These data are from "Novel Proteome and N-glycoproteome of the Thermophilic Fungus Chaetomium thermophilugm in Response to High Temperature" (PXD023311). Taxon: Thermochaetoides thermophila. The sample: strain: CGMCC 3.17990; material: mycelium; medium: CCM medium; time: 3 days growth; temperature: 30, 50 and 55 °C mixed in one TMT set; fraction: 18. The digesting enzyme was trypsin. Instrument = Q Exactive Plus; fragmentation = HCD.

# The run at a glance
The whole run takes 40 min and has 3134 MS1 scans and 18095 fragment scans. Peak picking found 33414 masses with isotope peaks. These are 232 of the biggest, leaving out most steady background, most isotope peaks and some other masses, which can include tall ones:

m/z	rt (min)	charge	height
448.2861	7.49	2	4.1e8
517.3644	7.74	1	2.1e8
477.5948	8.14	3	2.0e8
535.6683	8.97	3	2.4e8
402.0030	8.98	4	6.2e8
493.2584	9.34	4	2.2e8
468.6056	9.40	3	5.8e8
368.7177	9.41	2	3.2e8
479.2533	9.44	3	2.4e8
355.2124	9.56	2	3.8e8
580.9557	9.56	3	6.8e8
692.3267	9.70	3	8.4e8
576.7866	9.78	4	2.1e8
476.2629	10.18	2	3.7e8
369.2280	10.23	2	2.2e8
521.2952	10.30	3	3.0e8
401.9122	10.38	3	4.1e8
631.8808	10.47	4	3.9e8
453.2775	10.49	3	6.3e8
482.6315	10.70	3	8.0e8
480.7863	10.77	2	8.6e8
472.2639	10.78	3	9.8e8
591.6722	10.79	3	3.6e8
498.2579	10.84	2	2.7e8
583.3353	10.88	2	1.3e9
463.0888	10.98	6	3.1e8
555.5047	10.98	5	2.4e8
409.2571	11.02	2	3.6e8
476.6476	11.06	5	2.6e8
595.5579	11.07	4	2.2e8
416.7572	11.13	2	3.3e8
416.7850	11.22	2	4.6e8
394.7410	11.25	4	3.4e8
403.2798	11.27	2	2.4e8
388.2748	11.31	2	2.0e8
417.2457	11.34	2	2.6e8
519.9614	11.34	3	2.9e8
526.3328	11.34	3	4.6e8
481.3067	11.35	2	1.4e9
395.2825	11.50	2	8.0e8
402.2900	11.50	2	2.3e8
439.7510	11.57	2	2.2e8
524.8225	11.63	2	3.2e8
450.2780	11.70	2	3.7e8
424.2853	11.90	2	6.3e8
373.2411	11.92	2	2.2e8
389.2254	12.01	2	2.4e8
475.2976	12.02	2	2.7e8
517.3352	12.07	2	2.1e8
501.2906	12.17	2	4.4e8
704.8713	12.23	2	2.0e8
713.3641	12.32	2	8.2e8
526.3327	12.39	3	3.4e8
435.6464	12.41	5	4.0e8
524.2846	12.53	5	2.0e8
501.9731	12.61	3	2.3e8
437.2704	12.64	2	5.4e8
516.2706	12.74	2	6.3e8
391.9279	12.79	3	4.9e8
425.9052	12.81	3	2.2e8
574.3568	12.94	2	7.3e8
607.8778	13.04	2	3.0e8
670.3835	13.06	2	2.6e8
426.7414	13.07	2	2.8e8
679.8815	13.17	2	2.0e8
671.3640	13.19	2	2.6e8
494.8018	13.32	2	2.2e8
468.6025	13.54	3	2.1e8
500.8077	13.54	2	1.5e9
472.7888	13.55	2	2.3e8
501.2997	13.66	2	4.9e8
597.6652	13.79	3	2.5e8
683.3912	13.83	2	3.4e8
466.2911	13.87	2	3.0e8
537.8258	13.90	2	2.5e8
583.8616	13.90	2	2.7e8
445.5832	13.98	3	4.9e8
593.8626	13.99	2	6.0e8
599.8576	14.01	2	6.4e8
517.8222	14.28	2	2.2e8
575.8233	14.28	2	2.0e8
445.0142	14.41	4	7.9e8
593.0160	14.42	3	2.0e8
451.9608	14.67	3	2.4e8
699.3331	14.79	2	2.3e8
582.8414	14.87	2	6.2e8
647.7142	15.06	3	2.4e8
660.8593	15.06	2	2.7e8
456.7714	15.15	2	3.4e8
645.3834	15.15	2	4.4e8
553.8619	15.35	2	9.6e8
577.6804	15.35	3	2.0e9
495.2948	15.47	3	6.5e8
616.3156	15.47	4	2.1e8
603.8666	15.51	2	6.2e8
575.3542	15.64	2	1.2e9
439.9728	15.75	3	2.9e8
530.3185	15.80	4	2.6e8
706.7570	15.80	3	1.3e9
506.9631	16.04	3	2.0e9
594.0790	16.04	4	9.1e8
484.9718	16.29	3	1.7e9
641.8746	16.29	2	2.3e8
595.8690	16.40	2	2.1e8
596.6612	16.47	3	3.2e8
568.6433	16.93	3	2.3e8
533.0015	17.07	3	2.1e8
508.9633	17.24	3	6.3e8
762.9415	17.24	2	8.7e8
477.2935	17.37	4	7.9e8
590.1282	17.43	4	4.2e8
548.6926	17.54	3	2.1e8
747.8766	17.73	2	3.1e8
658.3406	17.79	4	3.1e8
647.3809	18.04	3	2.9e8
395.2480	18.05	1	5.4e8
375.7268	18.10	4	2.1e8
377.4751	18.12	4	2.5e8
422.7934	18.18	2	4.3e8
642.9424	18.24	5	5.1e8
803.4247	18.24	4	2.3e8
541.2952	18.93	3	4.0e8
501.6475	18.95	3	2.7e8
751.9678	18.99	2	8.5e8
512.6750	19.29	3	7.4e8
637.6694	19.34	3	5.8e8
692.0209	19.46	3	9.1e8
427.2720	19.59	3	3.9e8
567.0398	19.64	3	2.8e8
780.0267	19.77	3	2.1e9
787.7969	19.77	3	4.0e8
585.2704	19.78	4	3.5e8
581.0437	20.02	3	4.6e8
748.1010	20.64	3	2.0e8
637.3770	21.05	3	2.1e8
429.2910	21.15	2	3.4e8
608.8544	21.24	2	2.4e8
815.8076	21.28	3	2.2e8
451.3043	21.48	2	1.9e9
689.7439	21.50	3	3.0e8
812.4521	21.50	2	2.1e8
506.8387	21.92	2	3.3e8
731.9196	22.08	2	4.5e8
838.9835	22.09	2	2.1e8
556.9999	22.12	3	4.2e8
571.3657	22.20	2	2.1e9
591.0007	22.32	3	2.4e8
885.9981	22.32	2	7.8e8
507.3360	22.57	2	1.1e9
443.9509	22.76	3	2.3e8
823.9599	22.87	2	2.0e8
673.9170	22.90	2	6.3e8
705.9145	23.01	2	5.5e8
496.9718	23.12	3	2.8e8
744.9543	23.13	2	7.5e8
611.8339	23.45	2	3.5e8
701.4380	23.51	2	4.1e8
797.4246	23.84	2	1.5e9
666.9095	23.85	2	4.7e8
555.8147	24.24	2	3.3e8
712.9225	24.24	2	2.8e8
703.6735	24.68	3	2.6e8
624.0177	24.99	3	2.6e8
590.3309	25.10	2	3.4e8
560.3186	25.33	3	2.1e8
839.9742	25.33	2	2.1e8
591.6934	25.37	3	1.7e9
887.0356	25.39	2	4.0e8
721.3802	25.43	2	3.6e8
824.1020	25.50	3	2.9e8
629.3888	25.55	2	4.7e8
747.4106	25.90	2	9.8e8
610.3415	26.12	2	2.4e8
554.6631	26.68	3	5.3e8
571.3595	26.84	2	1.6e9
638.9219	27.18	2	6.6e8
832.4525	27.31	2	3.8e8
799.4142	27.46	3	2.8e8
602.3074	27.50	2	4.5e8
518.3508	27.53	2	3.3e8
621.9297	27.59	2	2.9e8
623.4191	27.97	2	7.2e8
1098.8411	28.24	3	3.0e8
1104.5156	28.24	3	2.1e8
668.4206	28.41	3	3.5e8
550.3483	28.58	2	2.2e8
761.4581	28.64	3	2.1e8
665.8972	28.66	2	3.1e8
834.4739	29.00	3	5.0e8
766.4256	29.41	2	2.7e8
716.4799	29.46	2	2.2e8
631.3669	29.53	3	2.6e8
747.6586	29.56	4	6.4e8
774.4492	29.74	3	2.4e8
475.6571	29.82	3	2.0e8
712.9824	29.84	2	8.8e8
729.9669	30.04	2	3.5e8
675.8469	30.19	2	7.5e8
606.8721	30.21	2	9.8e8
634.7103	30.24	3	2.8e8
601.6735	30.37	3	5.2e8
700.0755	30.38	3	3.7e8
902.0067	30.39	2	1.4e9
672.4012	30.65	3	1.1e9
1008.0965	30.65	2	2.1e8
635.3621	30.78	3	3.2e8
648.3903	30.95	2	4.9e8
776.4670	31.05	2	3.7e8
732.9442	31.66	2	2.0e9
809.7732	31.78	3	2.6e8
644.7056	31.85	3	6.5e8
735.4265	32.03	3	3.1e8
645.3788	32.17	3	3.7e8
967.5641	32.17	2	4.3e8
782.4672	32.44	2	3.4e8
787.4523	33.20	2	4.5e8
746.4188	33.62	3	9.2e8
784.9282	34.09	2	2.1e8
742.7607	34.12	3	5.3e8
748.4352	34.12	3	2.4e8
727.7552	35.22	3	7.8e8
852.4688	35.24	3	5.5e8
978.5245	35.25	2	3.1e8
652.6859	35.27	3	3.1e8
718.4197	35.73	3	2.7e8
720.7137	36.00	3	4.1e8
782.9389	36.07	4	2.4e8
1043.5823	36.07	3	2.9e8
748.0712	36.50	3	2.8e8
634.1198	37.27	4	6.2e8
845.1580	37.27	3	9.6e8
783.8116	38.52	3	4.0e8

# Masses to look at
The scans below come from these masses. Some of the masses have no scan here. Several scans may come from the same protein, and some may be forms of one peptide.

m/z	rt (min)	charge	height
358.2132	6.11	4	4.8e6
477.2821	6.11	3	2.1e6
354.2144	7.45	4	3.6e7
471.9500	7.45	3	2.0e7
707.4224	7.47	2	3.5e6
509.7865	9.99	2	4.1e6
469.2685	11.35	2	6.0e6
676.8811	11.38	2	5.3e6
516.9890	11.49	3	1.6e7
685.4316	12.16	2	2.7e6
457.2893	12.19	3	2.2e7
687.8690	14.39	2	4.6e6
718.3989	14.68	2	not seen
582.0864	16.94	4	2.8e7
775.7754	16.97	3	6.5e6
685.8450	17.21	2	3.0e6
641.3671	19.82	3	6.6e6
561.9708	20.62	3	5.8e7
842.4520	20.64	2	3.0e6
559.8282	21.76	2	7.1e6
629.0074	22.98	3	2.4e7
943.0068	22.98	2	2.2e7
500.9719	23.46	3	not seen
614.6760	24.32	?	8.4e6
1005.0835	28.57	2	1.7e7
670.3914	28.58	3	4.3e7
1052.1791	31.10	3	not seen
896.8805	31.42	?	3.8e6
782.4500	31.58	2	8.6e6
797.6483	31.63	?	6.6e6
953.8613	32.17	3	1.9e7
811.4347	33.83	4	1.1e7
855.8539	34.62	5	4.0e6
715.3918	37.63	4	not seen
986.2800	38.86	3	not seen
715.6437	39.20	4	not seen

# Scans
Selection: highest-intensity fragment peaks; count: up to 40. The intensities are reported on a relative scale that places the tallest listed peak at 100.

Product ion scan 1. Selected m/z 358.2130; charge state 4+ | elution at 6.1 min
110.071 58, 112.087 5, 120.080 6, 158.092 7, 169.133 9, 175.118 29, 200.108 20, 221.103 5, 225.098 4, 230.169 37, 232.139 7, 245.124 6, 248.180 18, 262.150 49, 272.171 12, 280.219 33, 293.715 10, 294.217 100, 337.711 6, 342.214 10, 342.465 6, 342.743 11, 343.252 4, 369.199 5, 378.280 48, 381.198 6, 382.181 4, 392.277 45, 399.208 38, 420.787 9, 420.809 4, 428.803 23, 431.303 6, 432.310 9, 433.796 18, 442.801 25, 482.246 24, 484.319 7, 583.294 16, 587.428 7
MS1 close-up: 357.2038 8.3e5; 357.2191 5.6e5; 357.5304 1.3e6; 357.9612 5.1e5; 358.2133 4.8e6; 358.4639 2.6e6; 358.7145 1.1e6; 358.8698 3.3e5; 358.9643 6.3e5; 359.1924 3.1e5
Assignment: [TMT6plex]-K[TMT6plex]PVTM[Oxidation]HSR, 99%
Ion assignments:
175.118  y1
262.150  y2
399.208  y3
200.108  y3²⁺
587.428  b1
294.217  b1²⁺
342.743  b2²⁺
392.277  b3²⁺
442.801  b4²⁺
158.092  y1-NH3
245.124  y2-NH3
381.198  y3-H2O
382.181  y3-NH3
482.246  y4-CH4SO
583.294  y5-CH4SO
433.796  b4-H2O²⁺
342.214  parent-CH4SO⁴⁺
225.098  int(HS)
110.071  immonium H
112.087  immonium R-NH3
230.169  cleaved tag
342.465  parent-CH4SO⁴⁺ 13C

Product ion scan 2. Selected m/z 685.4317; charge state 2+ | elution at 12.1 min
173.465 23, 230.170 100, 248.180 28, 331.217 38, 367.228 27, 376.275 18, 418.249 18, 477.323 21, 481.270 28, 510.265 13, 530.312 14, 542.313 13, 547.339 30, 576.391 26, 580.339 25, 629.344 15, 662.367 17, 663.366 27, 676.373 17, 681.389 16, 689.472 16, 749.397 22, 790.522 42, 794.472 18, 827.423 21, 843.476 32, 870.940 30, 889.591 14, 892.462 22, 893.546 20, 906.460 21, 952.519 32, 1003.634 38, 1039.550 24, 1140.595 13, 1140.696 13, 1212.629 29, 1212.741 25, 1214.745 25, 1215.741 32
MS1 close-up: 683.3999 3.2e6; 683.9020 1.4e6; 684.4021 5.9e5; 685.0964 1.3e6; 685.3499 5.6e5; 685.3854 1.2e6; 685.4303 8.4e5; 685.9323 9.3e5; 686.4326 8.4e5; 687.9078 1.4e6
Assignment: [TMT6plex]-HNVTIVTK[TMT6plex], 99%
Ion assignments:
376.275  y1
477.323  y2
576.391  y3
689.472  y4
790.522  y5
889.591  y6
1003.634  y7
367.228  b1
481.270  b2
580.339  b3
681.389  b4
794.472  b5
893.546  b6
230.170  cleaved tag

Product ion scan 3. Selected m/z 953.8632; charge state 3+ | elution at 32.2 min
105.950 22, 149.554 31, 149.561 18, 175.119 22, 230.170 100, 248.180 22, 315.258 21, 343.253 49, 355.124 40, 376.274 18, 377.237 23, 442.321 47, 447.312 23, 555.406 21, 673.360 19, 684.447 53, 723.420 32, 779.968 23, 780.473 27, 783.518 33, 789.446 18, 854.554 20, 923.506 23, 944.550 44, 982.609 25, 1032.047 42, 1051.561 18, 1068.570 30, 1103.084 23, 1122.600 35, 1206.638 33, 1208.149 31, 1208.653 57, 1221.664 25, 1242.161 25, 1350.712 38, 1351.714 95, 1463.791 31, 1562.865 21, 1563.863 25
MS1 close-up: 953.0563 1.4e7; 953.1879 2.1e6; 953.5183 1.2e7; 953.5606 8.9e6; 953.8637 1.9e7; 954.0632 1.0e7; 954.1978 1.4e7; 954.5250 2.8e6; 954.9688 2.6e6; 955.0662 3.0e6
Assignment: [TMT6plex]-FAGAVNLALK[TMT6plex]DEEGFDFEAK[TMT6plex] isolated at M+1, 40%
Ion assignments:
376.274  y1
447.312  y2
723.420  y4
377.237  b1
789.446  b6
779.968  b11²⁺
1068.570  b16²⁺
1206.638  b18²⁺
1242.161  b19²⁺
230.170  cleaved tag
780.473  b11²⁺ 13C

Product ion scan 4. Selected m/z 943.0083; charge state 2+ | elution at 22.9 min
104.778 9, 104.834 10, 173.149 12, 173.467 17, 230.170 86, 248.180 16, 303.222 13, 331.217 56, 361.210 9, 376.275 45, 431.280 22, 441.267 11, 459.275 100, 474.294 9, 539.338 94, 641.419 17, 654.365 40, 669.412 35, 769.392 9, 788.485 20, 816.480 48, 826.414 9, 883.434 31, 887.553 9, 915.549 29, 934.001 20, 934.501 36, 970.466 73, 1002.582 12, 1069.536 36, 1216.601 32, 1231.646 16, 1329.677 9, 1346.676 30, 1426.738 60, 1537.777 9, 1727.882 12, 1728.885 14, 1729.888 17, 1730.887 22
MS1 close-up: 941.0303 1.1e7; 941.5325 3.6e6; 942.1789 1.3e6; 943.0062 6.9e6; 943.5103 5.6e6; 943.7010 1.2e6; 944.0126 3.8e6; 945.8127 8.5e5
Assignment: [TMT6plex]-TQPLFVSGGDDYK[TMT6plex], 99%
Ion assignments:
376.275  y1
539.338  y2
654.365  y3
769.392  y4
826.414  y5
883.434  y6
970.466  y7
1069.536  y8
1216.601  y9
1329.677  y10
1426.738  y11
331.217  b1
459.275  b2
669.412  b4
816.480  b5
915.549  b6
1002.582  b7
1231.646  b10
1346.676  b11
1537.777  y12-NH3
441.267  b2-H2O
303.222  a1
431.280  a2
641.419  a4
788.485  a5
887.553  a6
934.001  parent-H2O²⁺
934.501  parent-NH3²⁺
230.170  cleaved tag

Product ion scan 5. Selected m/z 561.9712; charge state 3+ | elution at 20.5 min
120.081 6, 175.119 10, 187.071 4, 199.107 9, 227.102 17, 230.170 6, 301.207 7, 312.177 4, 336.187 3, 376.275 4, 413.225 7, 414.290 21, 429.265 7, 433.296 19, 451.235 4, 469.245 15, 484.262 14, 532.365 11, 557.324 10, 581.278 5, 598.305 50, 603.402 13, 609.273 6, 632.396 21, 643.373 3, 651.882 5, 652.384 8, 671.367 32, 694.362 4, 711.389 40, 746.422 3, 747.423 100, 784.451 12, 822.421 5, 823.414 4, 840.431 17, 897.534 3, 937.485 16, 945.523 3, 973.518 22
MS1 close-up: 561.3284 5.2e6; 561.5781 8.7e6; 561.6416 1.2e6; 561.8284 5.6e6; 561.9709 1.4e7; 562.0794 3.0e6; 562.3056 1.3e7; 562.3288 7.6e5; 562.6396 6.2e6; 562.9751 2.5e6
Assignment: [TMT6plex]-ALFADPEINATHR, 99%
Ion assignments:
175.119  y1
312.177  y2
413.225  y3
484.262  y4
598.305  y5
711.389  y6
840.431  y7
937.485  y8
469.245  y8²⁺
301.207  b1
414.290  b2
632.396  b4
747.423  b5
973.518  b7
581.278  y5-NH3
694.362  y6-NH3
822.421  y7-H2O
945.523  a7
187.071  int(AD)
199.107  int(PE-CO)
227.102  int(PE)
120.081  immonium F
230.170  cleaved tag

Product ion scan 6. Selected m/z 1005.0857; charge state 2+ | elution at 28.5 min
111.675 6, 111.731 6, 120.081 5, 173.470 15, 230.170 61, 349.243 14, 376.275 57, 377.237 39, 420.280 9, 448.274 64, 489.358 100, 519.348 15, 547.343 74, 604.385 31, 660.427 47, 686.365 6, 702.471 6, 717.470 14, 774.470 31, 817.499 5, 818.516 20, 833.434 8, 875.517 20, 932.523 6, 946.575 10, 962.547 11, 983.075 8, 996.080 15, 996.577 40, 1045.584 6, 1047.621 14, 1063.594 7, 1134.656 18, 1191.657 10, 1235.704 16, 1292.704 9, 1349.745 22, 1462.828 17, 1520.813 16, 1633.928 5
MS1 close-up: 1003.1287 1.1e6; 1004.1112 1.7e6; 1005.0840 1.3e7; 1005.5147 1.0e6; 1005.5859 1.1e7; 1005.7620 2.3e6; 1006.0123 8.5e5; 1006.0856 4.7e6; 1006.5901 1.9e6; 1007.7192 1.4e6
Assignment: [TMT6plex]-FAVLNTSTQTIDIK[TMT6plex], 99%
Ion assignments:
376.275  y1
489.358  y2
604.385  y3
717.470  y4
818.516  y5
946.575  y6
1047.621  y7
1134.656  y8
1235.704  y9
1349.745  y10
1462.828  y11
377.237  b1
448.274  b2
547.343  b3
660.427  b4
774.470  b5
875.517  b6
962.547  b7
1063.594  b8
1191.657  b9
1292.704  b10
1520.813  b12
1045.584  b8-H2O
349.243  a1
420.280  a2
519.348  a3
996.080  parent-H2O²⁺
996.577  parent-NH3²⁺
120.081  immonium F
230.170  cleaved tag

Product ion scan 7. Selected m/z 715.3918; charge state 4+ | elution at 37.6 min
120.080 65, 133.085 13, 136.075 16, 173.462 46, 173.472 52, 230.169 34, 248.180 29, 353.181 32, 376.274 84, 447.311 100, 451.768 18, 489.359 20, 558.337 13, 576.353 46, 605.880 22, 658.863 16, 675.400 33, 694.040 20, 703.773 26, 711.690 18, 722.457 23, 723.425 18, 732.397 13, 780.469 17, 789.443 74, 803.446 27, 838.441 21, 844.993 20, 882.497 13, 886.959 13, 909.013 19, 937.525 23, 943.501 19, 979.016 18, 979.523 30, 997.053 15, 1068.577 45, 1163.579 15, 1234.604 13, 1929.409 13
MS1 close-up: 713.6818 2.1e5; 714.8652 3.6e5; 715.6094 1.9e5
Assignment: [TMT6plex]-FAGAVNLALK[TMT6plex]DEEGFDFEAK[TMT6plex], 99%
Ion assignments:
376.274  y1
447.311  y2
576.353  y3
723.425  y4
838.441  y5
886.959  y11²⁺
943.501  y12²⁺
979.016  y13²⁺
675.400  b5
789.443  b6
722.457  b10²⁺
909.013  b13²⁺
937.525  b14²⁺
1068.577  b16²⁺
120.080  immonium F
230.169  cleaved tag
979.523  y13²⁺ 13C

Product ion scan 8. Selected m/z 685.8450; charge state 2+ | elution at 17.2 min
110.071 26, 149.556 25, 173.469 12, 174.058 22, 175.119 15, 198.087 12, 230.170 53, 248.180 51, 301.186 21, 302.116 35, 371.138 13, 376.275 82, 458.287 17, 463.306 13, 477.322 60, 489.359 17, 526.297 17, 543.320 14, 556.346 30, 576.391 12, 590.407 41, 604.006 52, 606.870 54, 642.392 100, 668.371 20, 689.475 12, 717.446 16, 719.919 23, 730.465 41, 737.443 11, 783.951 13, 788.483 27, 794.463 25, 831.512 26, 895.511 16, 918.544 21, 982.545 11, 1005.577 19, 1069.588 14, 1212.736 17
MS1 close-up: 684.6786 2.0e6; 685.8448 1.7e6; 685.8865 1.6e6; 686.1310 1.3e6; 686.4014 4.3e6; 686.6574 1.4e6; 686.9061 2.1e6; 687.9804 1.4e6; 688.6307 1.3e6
Assignment: [Acetyl]-MQSSTGM[Oxidation]LTK[TMT6plex], 99%
Ion assignments:
376.275  y1
477.322  y2
590.407  y3
737.443  y4
794.463  y5
895.511  y6
982.545  y7
174.058  b1
302.116  b2
730.465  y5-CH4SO
831.512  y6-CH4SO
918.544  y7-CH4SO
1005.577  y8-CH4SO
371.138  b3-H2O
230.170  cleaved tag

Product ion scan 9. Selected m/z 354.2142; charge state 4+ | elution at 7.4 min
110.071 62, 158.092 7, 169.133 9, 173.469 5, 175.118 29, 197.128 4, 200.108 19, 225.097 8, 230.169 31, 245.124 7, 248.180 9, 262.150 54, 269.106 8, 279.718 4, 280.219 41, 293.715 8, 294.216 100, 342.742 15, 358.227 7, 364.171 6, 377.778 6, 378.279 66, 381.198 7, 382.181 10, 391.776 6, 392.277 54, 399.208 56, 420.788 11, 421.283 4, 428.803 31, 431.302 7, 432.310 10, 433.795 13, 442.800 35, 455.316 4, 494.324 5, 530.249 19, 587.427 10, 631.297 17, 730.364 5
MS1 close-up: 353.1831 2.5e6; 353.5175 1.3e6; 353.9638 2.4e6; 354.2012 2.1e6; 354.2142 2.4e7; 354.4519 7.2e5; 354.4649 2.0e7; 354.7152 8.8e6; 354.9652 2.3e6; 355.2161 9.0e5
Relative to scan 1, the neutral mass is about 16.00 Da lighter. Shared peaks include scan 1's b1²⁺, b2²⁺, b3²⁺, b4²⁺, y1, y2, y3 and y3²⁺.
Assignment: [TMT6plex]-K[TMT6plex]PVTMHSR, 99%
Ion assignments:
175.118  y1
262.150  y2
399.208  y3
200.108  y3²⁺
530.249  y4
631.297  y5
730.364  y6
587.427  b1
294.216  b1²⁺
342.742  b2²⁺
392.277  b3²⁺
442.800  b4²⁺
158.092  y1-NH3
245.124  y2-NH3
381.198  y3-H2O
382.181  y3-NH3
433.795  b4-H2O²⁺
169.133  int(PV-CO)
197.128  int(PV)
225.097  int(HS)
269.106  int(MH)
110.071  immonium H
230.169  cleaved tag

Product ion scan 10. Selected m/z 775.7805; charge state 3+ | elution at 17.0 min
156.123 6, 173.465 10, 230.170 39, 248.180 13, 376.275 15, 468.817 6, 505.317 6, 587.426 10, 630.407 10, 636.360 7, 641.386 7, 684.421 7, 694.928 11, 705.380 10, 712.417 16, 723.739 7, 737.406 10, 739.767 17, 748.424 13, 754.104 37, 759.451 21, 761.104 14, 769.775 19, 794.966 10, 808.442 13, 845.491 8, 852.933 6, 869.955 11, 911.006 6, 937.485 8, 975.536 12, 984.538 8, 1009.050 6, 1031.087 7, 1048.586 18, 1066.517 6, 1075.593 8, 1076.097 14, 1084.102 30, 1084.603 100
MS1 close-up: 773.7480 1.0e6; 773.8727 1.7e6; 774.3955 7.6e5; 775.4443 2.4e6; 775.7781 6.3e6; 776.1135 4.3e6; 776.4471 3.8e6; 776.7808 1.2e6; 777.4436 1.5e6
Assignment: [TMT6plex]-K[TMT6plex]WK[TMT6plex]EEEATMEK[TMT6plex], 99%
Ion assignments:
376.275  y1
505.317  y2
636.360  y3
737.406  y4
808.442  y5
937.485  y6
1066.517  y7
869.955  y10²⁺
587.426  b1
630.407  b4²⁺
694.928  b5²⁺
759.451  b6²⁺
794.966  b7²⁺
845.491  b8²⁺
911.006  b9²⁺
975.536  b10²⁺
769.775  parent-H2O³⁺
230.170  cleaved tag

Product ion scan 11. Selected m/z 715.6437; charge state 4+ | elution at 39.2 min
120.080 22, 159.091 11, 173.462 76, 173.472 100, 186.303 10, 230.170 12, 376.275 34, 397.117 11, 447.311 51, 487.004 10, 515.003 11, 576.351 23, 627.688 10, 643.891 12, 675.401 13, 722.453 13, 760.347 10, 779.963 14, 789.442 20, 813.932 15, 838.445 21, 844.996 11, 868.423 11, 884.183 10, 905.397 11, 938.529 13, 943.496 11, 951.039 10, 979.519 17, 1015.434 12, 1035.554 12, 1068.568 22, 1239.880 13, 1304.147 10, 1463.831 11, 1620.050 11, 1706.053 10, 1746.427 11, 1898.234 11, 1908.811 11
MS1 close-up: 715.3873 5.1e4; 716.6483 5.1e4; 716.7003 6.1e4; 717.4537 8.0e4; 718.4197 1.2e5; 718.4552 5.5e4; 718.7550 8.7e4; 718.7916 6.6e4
Assignment: [TMT6plex]-FAGAVNLALK[TMT6plex]DEEGFDFEAK[TMT6plex] isolated at M+1, 99%
Ion assignments:
376.275  y1
447.311  y2
576.351  y3
838.445  y5
943.496  y12²⁺
1035.554  y14²⁺
675.401  b5
789.442  b6
722.453  b10²⁺
779.963  b11²⁺
1068.568  b16²⁺
120.080  immonium F
230.170  cleaved tag

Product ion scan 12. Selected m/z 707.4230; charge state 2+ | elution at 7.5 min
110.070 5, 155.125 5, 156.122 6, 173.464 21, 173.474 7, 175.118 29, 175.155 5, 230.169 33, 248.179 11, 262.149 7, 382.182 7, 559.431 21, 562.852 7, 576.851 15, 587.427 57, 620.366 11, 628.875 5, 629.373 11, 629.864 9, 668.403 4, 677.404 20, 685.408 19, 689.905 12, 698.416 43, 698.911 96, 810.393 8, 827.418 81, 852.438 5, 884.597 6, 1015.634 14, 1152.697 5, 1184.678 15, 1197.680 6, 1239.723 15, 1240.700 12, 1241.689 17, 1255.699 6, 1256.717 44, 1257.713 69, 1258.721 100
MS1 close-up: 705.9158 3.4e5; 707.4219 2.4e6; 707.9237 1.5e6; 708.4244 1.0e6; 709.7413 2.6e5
The same neutral mass as scan 9, in a different charge state and at about the same time. Shared peaks include that scan's b1, y1 and y2.
Assignment: [TMT6plex]-K[TMT6plex]PVTMHSR, 99%
Ion assignments:
175.118  y1
262.149  y2
827.418  y7
587.427  b1
884.597  b4
1015.634  b5
1152.697  b6
576.851  b6²⁺
1239.723  b7
620.366  b7²⁺
382.182  y3-NH3
810.393  y7-NH3
559.431  a1
698.416  parent-H2O²⁺
698.911  parent-NH3²⁺
110.070  immonium H
230.169  cleaved tag

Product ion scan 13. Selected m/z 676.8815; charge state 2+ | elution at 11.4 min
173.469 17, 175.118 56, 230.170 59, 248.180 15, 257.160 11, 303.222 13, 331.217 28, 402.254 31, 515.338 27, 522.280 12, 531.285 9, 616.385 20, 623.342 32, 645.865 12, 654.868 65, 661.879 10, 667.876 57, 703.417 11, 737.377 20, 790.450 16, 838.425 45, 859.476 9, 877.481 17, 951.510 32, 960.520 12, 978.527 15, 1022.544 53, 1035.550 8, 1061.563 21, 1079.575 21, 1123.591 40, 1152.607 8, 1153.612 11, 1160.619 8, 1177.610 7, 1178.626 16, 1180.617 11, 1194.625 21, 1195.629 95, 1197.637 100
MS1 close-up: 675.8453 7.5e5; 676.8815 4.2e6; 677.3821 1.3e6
Assignment: [TMT6plex]-TALTSSSTTVR, 99%
Ion assignments:
175.118  y1
737.377  y7
838.425  y8
951.510  y9
1022.544  y10
331.217  b1
402.254  b2
515.338  b3
616.385  b4
703.417  b5
790.450  b6
877.481  b7
978.527  b8
1079.575  b9
257.160  y2-NH3
859.476  b7-H2O
960.520  b8-H2O
1061.563  b9-H2O
303.222  a1
667.876  parent-H2O²⁺
230.170  cleaved tag

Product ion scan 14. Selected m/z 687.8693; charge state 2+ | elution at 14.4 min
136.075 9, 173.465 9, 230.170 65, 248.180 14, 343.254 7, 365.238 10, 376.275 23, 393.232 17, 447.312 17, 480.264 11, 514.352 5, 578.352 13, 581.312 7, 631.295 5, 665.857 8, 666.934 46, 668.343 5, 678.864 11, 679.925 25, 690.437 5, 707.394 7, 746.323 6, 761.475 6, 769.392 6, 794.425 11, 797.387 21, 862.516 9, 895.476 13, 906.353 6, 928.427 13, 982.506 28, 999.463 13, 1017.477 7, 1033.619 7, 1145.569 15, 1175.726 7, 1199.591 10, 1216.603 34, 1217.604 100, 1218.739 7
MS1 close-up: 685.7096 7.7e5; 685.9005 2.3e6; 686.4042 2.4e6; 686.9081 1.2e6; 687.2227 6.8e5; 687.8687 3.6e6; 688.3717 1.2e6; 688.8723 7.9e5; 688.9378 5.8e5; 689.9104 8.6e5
Assignment: [TMT6plex]-YSTSEMAK[TMT6plex], 99%
Ion assignments:
376.275  y1
447.312  y2
578.352  y3
707.394  y4
794.425  y5
895.476  y6
982.506  y7
393.232  b1
480.264  b2
581.312  b3
668.343  b4
797.387  b5
928.427  b6
999.463  b7
365.238  a1
769.392  a5
678.864  parent-H2O²⁺
136.075  immonium Y
230.170  cleaved tag

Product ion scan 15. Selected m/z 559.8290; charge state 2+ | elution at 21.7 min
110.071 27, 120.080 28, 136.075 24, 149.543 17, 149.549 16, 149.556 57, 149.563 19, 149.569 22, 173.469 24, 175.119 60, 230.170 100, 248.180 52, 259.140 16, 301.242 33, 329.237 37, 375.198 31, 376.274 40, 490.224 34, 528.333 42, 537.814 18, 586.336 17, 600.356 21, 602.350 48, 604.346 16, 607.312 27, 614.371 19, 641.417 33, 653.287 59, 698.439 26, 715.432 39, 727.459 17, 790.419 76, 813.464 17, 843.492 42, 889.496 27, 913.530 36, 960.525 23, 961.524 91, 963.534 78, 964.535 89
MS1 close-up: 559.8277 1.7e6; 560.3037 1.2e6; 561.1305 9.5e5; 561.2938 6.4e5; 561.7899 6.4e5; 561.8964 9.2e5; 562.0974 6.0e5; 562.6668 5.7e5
Assignment: [TMT6plex]-VWSLQTR, 99%
Ion assignments:
175.119  y1
604.346  y5
790.419  y6
329.237  b1
602.350  b3
715.432  b4
843.492  b5
259.140  y2-NH3
586.336  y5-H2O
301.242  a1
230.170  cleaved tag

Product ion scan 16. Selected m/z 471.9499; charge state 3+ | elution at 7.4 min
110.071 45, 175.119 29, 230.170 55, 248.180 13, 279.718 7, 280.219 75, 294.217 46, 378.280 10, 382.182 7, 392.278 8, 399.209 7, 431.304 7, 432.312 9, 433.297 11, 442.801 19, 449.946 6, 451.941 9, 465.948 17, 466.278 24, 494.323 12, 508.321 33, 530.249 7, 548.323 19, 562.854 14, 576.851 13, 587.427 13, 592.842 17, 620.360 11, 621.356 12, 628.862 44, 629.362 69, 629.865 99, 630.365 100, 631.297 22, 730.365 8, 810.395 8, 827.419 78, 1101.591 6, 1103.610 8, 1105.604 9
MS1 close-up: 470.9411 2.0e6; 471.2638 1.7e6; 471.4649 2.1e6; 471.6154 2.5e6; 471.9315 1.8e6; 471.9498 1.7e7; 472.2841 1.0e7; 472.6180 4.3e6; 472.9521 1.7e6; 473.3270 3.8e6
The same neutral mass as scan 9, at another charge and at about the same time. Recurring here: scan 9's b1²⁺, b3²⁺, b4²⁺, y1, y3, y4, y5 and y6.
Assignment: [TMT6plex]-K[TMT6plex]PVTMHSR, 99%
Ion assignments:
175.119  y1
399.209  y3
530.249  y4
631.297  y5
730.365  y6
827.419  y7
587.427  b1
294.217  b1²⁺
392.278  b3²⁺
442.801  b4²⁺
508.321  b5²⁺
576.851  b6²⁺
620.360  b7²⁺
382.182  y3-NH3
810.395  y7-NH3
465.948  parent-H2O³⁺
466.278  parent-NH3³⁺
110.071  immonium H
230.170  cleaved tag

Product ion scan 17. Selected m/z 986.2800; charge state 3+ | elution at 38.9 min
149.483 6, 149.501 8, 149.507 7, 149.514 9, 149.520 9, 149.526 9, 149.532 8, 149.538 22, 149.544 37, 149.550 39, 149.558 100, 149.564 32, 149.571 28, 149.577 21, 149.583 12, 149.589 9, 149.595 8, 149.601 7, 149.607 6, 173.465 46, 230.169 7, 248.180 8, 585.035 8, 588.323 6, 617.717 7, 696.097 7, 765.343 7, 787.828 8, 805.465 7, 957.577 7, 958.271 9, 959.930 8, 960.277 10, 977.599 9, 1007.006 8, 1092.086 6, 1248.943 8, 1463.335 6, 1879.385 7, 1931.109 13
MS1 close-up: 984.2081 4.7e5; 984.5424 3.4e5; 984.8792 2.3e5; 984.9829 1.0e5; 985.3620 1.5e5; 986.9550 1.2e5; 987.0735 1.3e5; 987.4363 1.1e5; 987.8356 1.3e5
Assignment: no reliable match

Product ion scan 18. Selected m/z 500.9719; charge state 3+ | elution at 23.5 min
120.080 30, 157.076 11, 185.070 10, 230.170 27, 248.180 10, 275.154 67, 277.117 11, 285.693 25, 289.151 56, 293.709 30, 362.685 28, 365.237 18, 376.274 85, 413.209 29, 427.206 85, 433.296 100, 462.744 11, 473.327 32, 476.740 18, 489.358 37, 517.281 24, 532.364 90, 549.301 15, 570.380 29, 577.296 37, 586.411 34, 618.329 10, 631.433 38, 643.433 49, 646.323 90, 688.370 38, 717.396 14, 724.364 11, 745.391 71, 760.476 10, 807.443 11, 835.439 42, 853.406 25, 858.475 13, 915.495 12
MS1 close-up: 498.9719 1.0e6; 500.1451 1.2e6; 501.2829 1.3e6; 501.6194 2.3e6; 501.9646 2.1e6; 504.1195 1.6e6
Assignment: [TMT6plex]-TADEVLGPLK[TMT6plex], 99%
Ion assignments:
376.274  y1
489.358  y2
586.411  y3
293.709  y3²⁺
643.433  y4
517.281  b3
646.323  b4
745.391  b5
858.475  b6
915.495  b7
618.329  a4
717.396  a5
230.170  cleaved tag

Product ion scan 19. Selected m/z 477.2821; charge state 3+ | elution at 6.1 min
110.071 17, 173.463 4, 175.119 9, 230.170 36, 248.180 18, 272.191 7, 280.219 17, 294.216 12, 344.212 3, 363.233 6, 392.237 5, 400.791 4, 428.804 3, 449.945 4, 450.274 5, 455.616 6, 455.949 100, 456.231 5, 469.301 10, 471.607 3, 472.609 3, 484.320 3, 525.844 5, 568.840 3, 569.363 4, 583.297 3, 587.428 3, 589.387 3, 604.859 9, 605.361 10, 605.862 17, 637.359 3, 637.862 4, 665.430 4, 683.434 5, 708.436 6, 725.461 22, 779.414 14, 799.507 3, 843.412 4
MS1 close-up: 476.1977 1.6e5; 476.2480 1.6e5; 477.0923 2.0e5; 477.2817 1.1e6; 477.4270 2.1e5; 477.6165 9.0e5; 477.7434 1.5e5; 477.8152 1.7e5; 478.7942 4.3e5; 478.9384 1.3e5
Same neutral mass as scan 1, at another charge and at about the same time. The peaks in common include that scan's b1, b1²⁺ and y1.
Assignment: [TMT6plex]-K[TMT6plex]PVTM[Oxidation]HSR, 85%
Ion assignments:
175.119  y1
843.412  y7
587.428  b1
294.216  b1²⁺
583.297  y5-CH4SO
779.414  y7-CH4SO
455.949  parent-CH4SO³⁺
471.607  parent-NH3³⁺
110.071  immonium H
230.170  cleaved tag

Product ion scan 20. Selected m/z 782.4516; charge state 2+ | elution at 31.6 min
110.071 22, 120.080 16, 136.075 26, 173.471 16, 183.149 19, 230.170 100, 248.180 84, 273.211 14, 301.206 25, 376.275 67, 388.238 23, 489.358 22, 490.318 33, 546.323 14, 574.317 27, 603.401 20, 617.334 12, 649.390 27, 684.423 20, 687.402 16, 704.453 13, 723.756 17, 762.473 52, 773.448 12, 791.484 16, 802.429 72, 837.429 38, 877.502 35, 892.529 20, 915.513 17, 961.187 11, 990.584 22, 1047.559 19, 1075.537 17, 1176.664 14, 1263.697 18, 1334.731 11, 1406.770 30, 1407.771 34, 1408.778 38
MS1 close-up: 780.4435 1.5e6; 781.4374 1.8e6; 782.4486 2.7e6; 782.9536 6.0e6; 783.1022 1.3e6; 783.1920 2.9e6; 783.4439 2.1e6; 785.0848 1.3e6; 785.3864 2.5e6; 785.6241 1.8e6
Assignment: [TMT6plex]-ASWIDLC[Carbamidomethyl]LK[TMT6plex], 99%
Ion assignments:
376.275  y1
489.358  y2
649.390  y3
762.473  y4
877.502  y5
990.584  y6
1176.664  y7
1263.697  y8
301.206  b1
388.238  b2
574.317  b3
687.402  b4
802.429  b5
915.513  b6
1075.537  b7
273.211  a1
546.323  a3
773.448  parent-H2O²⁺
230.170  cleaved tag

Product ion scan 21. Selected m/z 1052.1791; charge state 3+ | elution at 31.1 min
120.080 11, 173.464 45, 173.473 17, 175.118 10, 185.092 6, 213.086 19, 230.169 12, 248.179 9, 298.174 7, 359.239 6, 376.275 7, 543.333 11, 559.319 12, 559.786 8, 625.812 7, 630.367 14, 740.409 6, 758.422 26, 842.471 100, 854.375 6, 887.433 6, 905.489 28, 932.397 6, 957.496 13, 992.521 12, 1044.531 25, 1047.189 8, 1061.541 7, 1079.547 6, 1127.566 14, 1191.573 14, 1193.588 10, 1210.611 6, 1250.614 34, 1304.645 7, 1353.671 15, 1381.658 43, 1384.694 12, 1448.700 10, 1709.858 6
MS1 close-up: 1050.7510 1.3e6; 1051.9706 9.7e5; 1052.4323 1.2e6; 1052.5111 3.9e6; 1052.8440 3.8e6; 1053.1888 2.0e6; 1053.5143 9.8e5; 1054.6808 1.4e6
Assignment: [TMT6plex]-ELASQFSSGGGMPDIGSLM[Oxidation]SDPSVAELAR, 99%
Ion assignments:
175.118  y1
359.239  y3
559.319  y5
842.471  y8
957.496  y9
1044.531  y10
1191.573  y11
1304.645  y12
1448.700  y14
887.433  y17²⁺
543.333  b3
630.367  b4
758.422  b5
905.489  b6
992.521  b7
1079.547  b8
1193.588  b10
1250.614  b11
1381.658  b12
1127.566  y11-CH4SO
1384.694  y14-CH4SO
1709.858  y17-CH4SO
740.409  b5-H2O
1061.541  b8-H2O
185.092  int(PS)
213.086  int(PD)
120.080  immonium F
230.169  cleaved tag

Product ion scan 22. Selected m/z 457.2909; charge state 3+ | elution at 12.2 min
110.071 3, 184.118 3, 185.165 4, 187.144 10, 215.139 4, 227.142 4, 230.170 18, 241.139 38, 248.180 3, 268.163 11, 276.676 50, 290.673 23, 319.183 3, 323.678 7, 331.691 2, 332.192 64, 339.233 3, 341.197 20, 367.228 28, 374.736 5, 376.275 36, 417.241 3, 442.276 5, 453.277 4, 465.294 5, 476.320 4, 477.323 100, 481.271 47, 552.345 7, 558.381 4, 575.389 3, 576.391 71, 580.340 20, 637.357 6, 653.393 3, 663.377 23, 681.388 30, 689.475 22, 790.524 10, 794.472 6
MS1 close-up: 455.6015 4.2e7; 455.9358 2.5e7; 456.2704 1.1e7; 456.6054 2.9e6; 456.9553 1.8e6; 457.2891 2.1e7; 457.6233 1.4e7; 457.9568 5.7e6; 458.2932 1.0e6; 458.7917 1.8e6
The same neutral mass as scan 2, at another charge and at about the same time. Shared peaks include scan 2's b3, b4, b5, y1, y2, y3, y4 and y5.
Assignment: [TMT6plex]-HNVTIVTK[TMT6plex], 99%
Ion assignments:
376.275  y1
477.323  y2
576.391  y3
689.475  y4
790.524  y5
367.228  b1
184.118  b1²⁺
481.271  b2
241.139  b2²⁺
580.340  b3
290.673  b3²⁺
681.388  b4
341.197  b4²⁺
794.472  b5
558.381  y3-H2O
663.377  b4-H2O
332.192  b4-H2O²⁺
339.233  a1
453.277  a2
552.345  a3
653.393  a4
187.144  int(TI-CO)
215.139  int(TI)
110.071  immonium H
230.170  cleaved tag

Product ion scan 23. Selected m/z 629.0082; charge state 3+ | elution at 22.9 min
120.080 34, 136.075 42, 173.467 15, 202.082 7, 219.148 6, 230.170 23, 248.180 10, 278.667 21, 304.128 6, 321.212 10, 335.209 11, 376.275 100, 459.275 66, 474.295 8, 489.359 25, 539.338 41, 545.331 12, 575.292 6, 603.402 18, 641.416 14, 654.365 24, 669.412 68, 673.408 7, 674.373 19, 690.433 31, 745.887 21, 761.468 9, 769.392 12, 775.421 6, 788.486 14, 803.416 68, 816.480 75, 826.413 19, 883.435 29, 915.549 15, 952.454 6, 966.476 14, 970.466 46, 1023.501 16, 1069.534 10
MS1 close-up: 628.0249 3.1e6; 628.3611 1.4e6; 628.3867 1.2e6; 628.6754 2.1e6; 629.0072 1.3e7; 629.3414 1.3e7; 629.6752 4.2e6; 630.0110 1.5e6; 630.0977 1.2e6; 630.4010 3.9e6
The same neutral mass as scan 4, at another charge and at about the same time. Shared peaks include that scan's y1, y2, y3, y4, y5, y6, y7 and y8.
Assignment: [TMT6plex]-TQPLFVSGGDDYK[TMT6plex], 99%
Ion assignments:
376.275  y1
539.338  y2
654.365  y3
769.392  y4
826.413  y5
883.435  y6
970.466  y7
1069.534  y8
459.275  b2
669.412  b4
816.480  b5
915.549  b6
952.454  y7-H2O
641.416  a4
788.486  a5
202.082  int(SGG)
120.080  immonium F
136.075  immonium Y
230.170  cleaved tag

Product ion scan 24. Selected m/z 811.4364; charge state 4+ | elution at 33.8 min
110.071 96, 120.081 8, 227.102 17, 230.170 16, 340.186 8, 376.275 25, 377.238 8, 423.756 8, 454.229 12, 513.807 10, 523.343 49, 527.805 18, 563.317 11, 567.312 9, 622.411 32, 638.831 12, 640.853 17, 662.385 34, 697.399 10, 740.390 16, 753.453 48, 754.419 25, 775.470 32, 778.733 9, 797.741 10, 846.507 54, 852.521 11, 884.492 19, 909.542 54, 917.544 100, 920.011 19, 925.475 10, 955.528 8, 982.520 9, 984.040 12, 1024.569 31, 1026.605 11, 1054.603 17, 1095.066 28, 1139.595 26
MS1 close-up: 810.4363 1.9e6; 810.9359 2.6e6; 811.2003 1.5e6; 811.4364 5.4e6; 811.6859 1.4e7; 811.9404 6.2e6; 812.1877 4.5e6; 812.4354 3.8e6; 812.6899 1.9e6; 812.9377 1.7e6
Assignment: [TMT6plex]-FWVIAAHPEINLFAAGHDN[Deamidated]GVMVFK[TMT6plex], 99%
Ion assignments:
376.275  y1
523.343  y2
622.411  y3
753.453  y4
852.521  y5
909.542  y6
1024.569  y7
1139.595  y8
638.831  y9²⁺
925.475  y15²⁺
1095.066  y18²⁺
377.238  b1
563.317  b2
662.385  b3
775.470  b4
846.507  b5
917.544  b6
1054.603  b7
527.805  b7²⁺
640.853  b9²⁺
697.399  b10²⁺
754.419  b11²⁺
884.492  b13²⁺
920.011  b14²⁺
955.528  b15²⁺
984.040  b16²⁺
740.390  b18³⁺
778.733  b19³⁺
797.741  b20³⁺
1026.605  a7
227.102  int(PE)
340.186  int(PEI)
454.229  int(PEIN)
567.312  int(PEINL)
110.071  immonium H
120.081  immonium F
230.170  cleaved tag

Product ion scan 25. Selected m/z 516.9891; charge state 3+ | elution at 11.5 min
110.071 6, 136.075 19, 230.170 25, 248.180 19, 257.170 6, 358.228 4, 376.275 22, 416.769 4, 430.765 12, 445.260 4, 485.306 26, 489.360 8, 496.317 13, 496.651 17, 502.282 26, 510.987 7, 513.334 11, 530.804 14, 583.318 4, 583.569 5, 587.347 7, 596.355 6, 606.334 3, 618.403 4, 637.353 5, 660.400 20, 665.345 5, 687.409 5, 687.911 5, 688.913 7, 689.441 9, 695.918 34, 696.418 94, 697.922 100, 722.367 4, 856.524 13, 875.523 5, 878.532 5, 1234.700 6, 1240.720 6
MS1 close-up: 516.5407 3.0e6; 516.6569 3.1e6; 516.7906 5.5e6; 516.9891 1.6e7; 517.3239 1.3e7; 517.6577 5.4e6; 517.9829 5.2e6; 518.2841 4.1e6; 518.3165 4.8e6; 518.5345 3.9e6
Assignment: [TMT6plex]-GK[TMT6plex]SEAELK[TMT6plex], 65%; alternatively [TMT6plex]-DK[TMT6plex]ASAELK[TMT6plex], 25%
Ion assignments (top candidate):
376.275  y1
489.360  y2
618.403  y3
689.441  y4
430.765  b4²⁺
530.804  b6²⁺
587.347  b7²⁺
510.987  parent-H2O³⁺
230.170  cleaved tag

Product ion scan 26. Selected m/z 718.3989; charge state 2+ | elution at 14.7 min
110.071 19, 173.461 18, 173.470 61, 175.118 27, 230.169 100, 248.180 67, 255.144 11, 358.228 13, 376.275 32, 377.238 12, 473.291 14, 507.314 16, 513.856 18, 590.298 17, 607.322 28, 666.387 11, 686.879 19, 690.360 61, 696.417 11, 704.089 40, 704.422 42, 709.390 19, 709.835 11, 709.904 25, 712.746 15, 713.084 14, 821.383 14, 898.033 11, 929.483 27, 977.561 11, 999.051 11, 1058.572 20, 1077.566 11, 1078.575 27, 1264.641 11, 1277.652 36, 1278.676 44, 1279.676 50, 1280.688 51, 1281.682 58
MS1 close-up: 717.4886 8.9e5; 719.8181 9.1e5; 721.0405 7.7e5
Assignment: [TMT6plex]-QGGQSLQ[Deamidated]MK[TMT6plex], 20%; alternatively [TMT6plex]-QGGQ[Deamidated]SLQMK[TMT6plex], 5%
Ion assignments (top candidate):
376.275  y1
507.314  y2
1078.575  y8
358.228  b1
929.483  b7
709.390  parent-H2O²⁺
230.169  cleaved tag

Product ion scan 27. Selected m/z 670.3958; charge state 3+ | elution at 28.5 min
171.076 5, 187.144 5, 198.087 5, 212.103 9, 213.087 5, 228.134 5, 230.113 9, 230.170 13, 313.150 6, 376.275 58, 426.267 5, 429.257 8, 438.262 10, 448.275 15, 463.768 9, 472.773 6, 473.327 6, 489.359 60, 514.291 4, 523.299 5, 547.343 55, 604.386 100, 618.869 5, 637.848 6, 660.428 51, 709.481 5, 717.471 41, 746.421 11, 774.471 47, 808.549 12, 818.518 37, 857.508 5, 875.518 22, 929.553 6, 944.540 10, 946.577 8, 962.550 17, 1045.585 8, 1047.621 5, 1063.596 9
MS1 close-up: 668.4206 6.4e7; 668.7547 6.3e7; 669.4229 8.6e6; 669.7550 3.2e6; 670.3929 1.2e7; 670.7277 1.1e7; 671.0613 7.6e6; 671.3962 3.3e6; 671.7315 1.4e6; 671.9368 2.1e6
Same neutral mass as scan 6, in a different charge state and at about the same time. Recurring here: scan 6's b8, y1, y2, y3, y4, y5, y6 and y7.
Assignment: [TMT6plex]-FAVLNTSTQTIDIK[TMT6plex], 99%
Ion assignments:
376.275  y1
489.359  y2
604.386  y3
717.471  y4
818.518  y5
946.577  y6
1047.621  y7
448.275  b2
547.343  b3
660.428  b4
774.471  b5
875.518  b6
962.550  b7
1063.596  b8
929.553  y6-NH3
857.508  b6-H2O
944.540  b7-H2O
1045.585  b8-H2O
212.103  int(TQ-H2O)
228.134  int(LN)
230.113  int(TQ)
230.170  cleaved tag

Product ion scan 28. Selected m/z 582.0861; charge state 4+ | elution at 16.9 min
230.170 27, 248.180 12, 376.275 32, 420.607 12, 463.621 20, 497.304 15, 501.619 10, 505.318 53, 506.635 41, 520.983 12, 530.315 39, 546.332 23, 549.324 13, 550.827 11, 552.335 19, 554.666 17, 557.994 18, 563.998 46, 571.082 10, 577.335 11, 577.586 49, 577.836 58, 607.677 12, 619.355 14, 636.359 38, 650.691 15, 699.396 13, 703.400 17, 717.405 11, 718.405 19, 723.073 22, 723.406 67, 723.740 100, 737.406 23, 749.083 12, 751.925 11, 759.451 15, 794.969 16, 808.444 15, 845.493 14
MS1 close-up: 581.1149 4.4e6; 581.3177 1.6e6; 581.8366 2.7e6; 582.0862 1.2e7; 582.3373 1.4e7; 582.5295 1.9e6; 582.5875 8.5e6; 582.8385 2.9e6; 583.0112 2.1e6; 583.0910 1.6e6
The same neutral mass as scan 10, at another charge and at about the same time. The peaks in common include scan 10's b6²⁺, b7²⁺, b8²⁺, y1, y2, y3, y4 and y5.
Assignment: [TMT6plex]-K[TMT6plex]WK[TMT6plex]EEEATMEK[TMT6plex], 99%
Ion assignments:
376.275  y1
505.318  y2
636.359  y3
737.406  y4
808.444  y5
420.607  b4³⁺
463.621  b5³⁺
759.451  b6²⁺
506.635  b6³⁺
794.969  b7²⁺
530.315  b7³⁺
845.493  b8²⁺
563.998  b8³⁺
607.677  b9³⁺
650.691  b10³⁺
577.586  parent-H2O⁴⁺
577.836  parent-NH3⁴⁺
230.170  cleaved tag

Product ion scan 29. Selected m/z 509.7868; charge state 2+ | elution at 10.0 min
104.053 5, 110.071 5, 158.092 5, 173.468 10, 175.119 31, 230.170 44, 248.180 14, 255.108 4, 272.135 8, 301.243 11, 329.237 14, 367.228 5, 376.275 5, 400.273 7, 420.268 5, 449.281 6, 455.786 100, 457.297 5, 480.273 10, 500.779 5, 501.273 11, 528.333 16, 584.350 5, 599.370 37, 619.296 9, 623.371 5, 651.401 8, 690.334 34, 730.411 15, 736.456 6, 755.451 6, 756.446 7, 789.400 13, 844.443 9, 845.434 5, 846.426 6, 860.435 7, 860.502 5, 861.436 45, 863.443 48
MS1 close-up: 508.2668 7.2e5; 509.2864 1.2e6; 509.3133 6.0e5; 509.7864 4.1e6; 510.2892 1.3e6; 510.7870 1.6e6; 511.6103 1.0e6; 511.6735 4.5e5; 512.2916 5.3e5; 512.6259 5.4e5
Assignment: [TMT6plex]-VAGAAMNR, 99%
Ion assignments:
175.119  y1
619.296  y6
690.334  y7
329.237  b1
400.273  b2
457.297  b3
528.333  b4
599.370  b5
730.411  b6
158.092  y1-NH3
272.135  y2-NH3
301.243  a1
500.779  parent-H2O²⁺
501.273  parent-NH3²⁺
104.053  immonium M
230.170  cleaved tag

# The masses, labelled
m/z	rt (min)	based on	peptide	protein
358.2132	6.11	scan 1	[TMT6plex]-K[TMT6plex]PVTM[Oxidation]HSR	Ribosomal protein L19 (G0S9T3)
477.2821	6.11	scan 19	[TMT6plex]-K[TMT6plex]PVTM[Oxidation]HSR	Ribosomal protein L19 (G0S9T3)
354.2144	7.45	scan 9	[TMT6plex]-K[TMT6plex]PVTMHSR	Ribosomal protein L19 (G0S9T3)
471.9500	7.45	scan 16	[TMT6plex]-K[TMT6plex]PVTMHSR	Ribosomal protein L19 (G0S9T3)
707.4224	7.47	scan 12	[TMT6plex]-K[TMT6plex]PVTMHSR	Ribosomal protein L19 (G0S9T3)
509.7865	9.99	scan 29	[TMT6plex]-VAGAAMNR	Ribosomal protein L19 (G0S9T3)
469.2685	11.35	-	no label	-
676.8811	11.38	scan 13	[TMT6plex]-TALTSSSTTVR	Ribosomal protein L19 (G0S9T3)
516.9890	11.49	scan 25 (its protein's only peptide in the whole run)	[TMT6plex]-GK[TMT6plex]SEAELK[TMT6plex] (uncertain)	Stress-associated endoplasmic reticulum protein (G0S7I9), if the peptide is right (rests on one peptide)
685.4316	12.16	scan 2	[TMT6plex]-HNVTIVTK[TMT6plex]	Coatomer subunit alpha (G0SB59)
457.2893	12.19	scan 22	[TMT6plex]-HNVTIVTK[TMT6plex]	Coatomer subunit alpha (G0SB59)
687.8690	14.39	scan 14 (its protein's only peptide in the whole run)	[TMT6plex]-YSTSEMAK[TMT6plex]	AB hydrolase-1 domain-containing protein (G0S2Q4) (rests on one peptide)
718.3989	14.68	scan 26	[TMT6plex]-QGGQSLQ[Deamidated]MK[TMT6plex] (only a guess)	Obg-like ATPase 1 (G0SDX2), if the peptide is right
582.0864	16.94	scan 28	[TMT6plex]-K[TMT6plex]WK[TMT6plex]EEEATMEK[TMT6plex]	Obg-like ATPase 1 (G0SDX2)
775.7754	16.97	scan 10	[TMT6plex]-K[TMT6plex]WK[TMT6plex]EEEATMEK[TMT6plex]	Obg-like ATPase 1 (G0SDX2)
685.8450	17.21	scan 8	[Acetyl]-MQSSTGM[Oxidation]LTK[TMT6plex]	Coatomer subunit alpha (G0SB59)
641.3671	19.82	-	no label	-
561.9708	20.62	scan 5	[TMT6plex]-ALFADPEINATHR	Threonine synthase (G0RZ80)
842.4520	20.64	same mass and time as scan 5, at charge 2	[TMT6plex]-ALFADPEINATHR	Threonine synthase (G0RZ80)
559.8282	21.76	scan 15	[TMT6plex]-VWSLQTR	Coatomer subunit alpha (G0SB59)
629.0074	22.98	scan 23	[TMT6plex]-TQPLFVSGGDDYK[TMT6plex]	Coatomer subunit alpha (G0SB59)
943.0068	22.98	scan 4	[TMT6plex]-TQPLFVSGGDDYK[TMT6plex]	Coatomer subunit alpha (G0SB59)
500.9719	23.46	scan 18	[TMT6plex]-TADEVLGPLK[TMT6plex]	Ribosomal protein L19 (G0S9T3)
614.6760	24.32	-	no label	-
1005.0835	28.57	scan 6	[TMT6plex]-FAVLNTSTQTIDIK[TMT6plex]	Coatomer subunit alpha (G0SB59)
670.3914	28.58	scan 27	[TMT6plex]-FAVLNTSTQTIDIK[TMT6plex]	Coatomer subunit alpha (G0SB59)
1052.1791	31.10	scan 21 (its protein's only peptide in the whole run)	[TMT6plex]-ELASQFSSGGGMPDIGSLM[Oxidation]SDPSVAELAR	Small glutamine-rich tetratricopeptide repeat-containing protein 2-like protein (G0S4K2) (rests on one peptide)
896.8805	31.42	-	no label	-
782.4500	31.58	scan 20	[TMT6plex]-ASWIDLC[Carbamidomethyl]LK[TMT6plex]	Ribosomal protein L19 (G0S9T3)
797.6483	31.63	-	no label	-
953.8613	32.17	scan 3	[TMT6plex]-FAGAVNLALK[TMT6plex]DEEGFDFEAK[TMT6plex] isolated at M+1 (only a guess)	Threonine synthase (G0RZ80), if the peptide is right
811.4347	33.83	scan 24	[TMT6plex]-FWVIAAHPEINLFAAGHDN[Deamidated]GVMVFK[TMT6plex]	Coatomer subunit alpha (G0SB59)
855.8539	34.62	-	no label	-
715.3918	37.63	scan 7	[TMT6plex]-FAGAVNLALK[TMT6plex]DEEGFDFEAK[TMT6plex]	Threonine synthase (G0RZ80)
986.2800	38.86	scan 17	no label	-
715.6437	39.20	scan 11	[TMT6plex]-FAGAVNLALK[TMT6plex]DEEGFDFEAK[TMT6plex] isolated at M+1	Threonine synthase (G0RZ80)

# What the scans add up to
- Scans 1, 9, 12, 13, 16, 18, 19, 20 and 29: 5 peptides of Ribosomal protein L19 (CTHT_0047080, G0S9T3, Chaetomium thermophilum). These scans cover residues 21-31, 348-357, 702-710, 2083-2090 and 2759-2766 of its 2898 residues.
- Scans 2, 4, 6, 8, 15, 22, 23, 24 and 27: 6 peptides of Coatomer subunit alpha (CTHT_0049000, G0SB59, Chaetomium thermophilum). These scans cover residues 1-10, 68-80, 83-89, 299-323, 431-444 and 516-523 of its 1212 residues.
- Scans 5, 7 and 11: 2 peptides of Threonine synthase (CTHT_0002020, G0RZ80, Chaetomium thermophilum). These scans cover residues 230-242 and 477-496 of its 541 residues. Scan 3 may belong here too.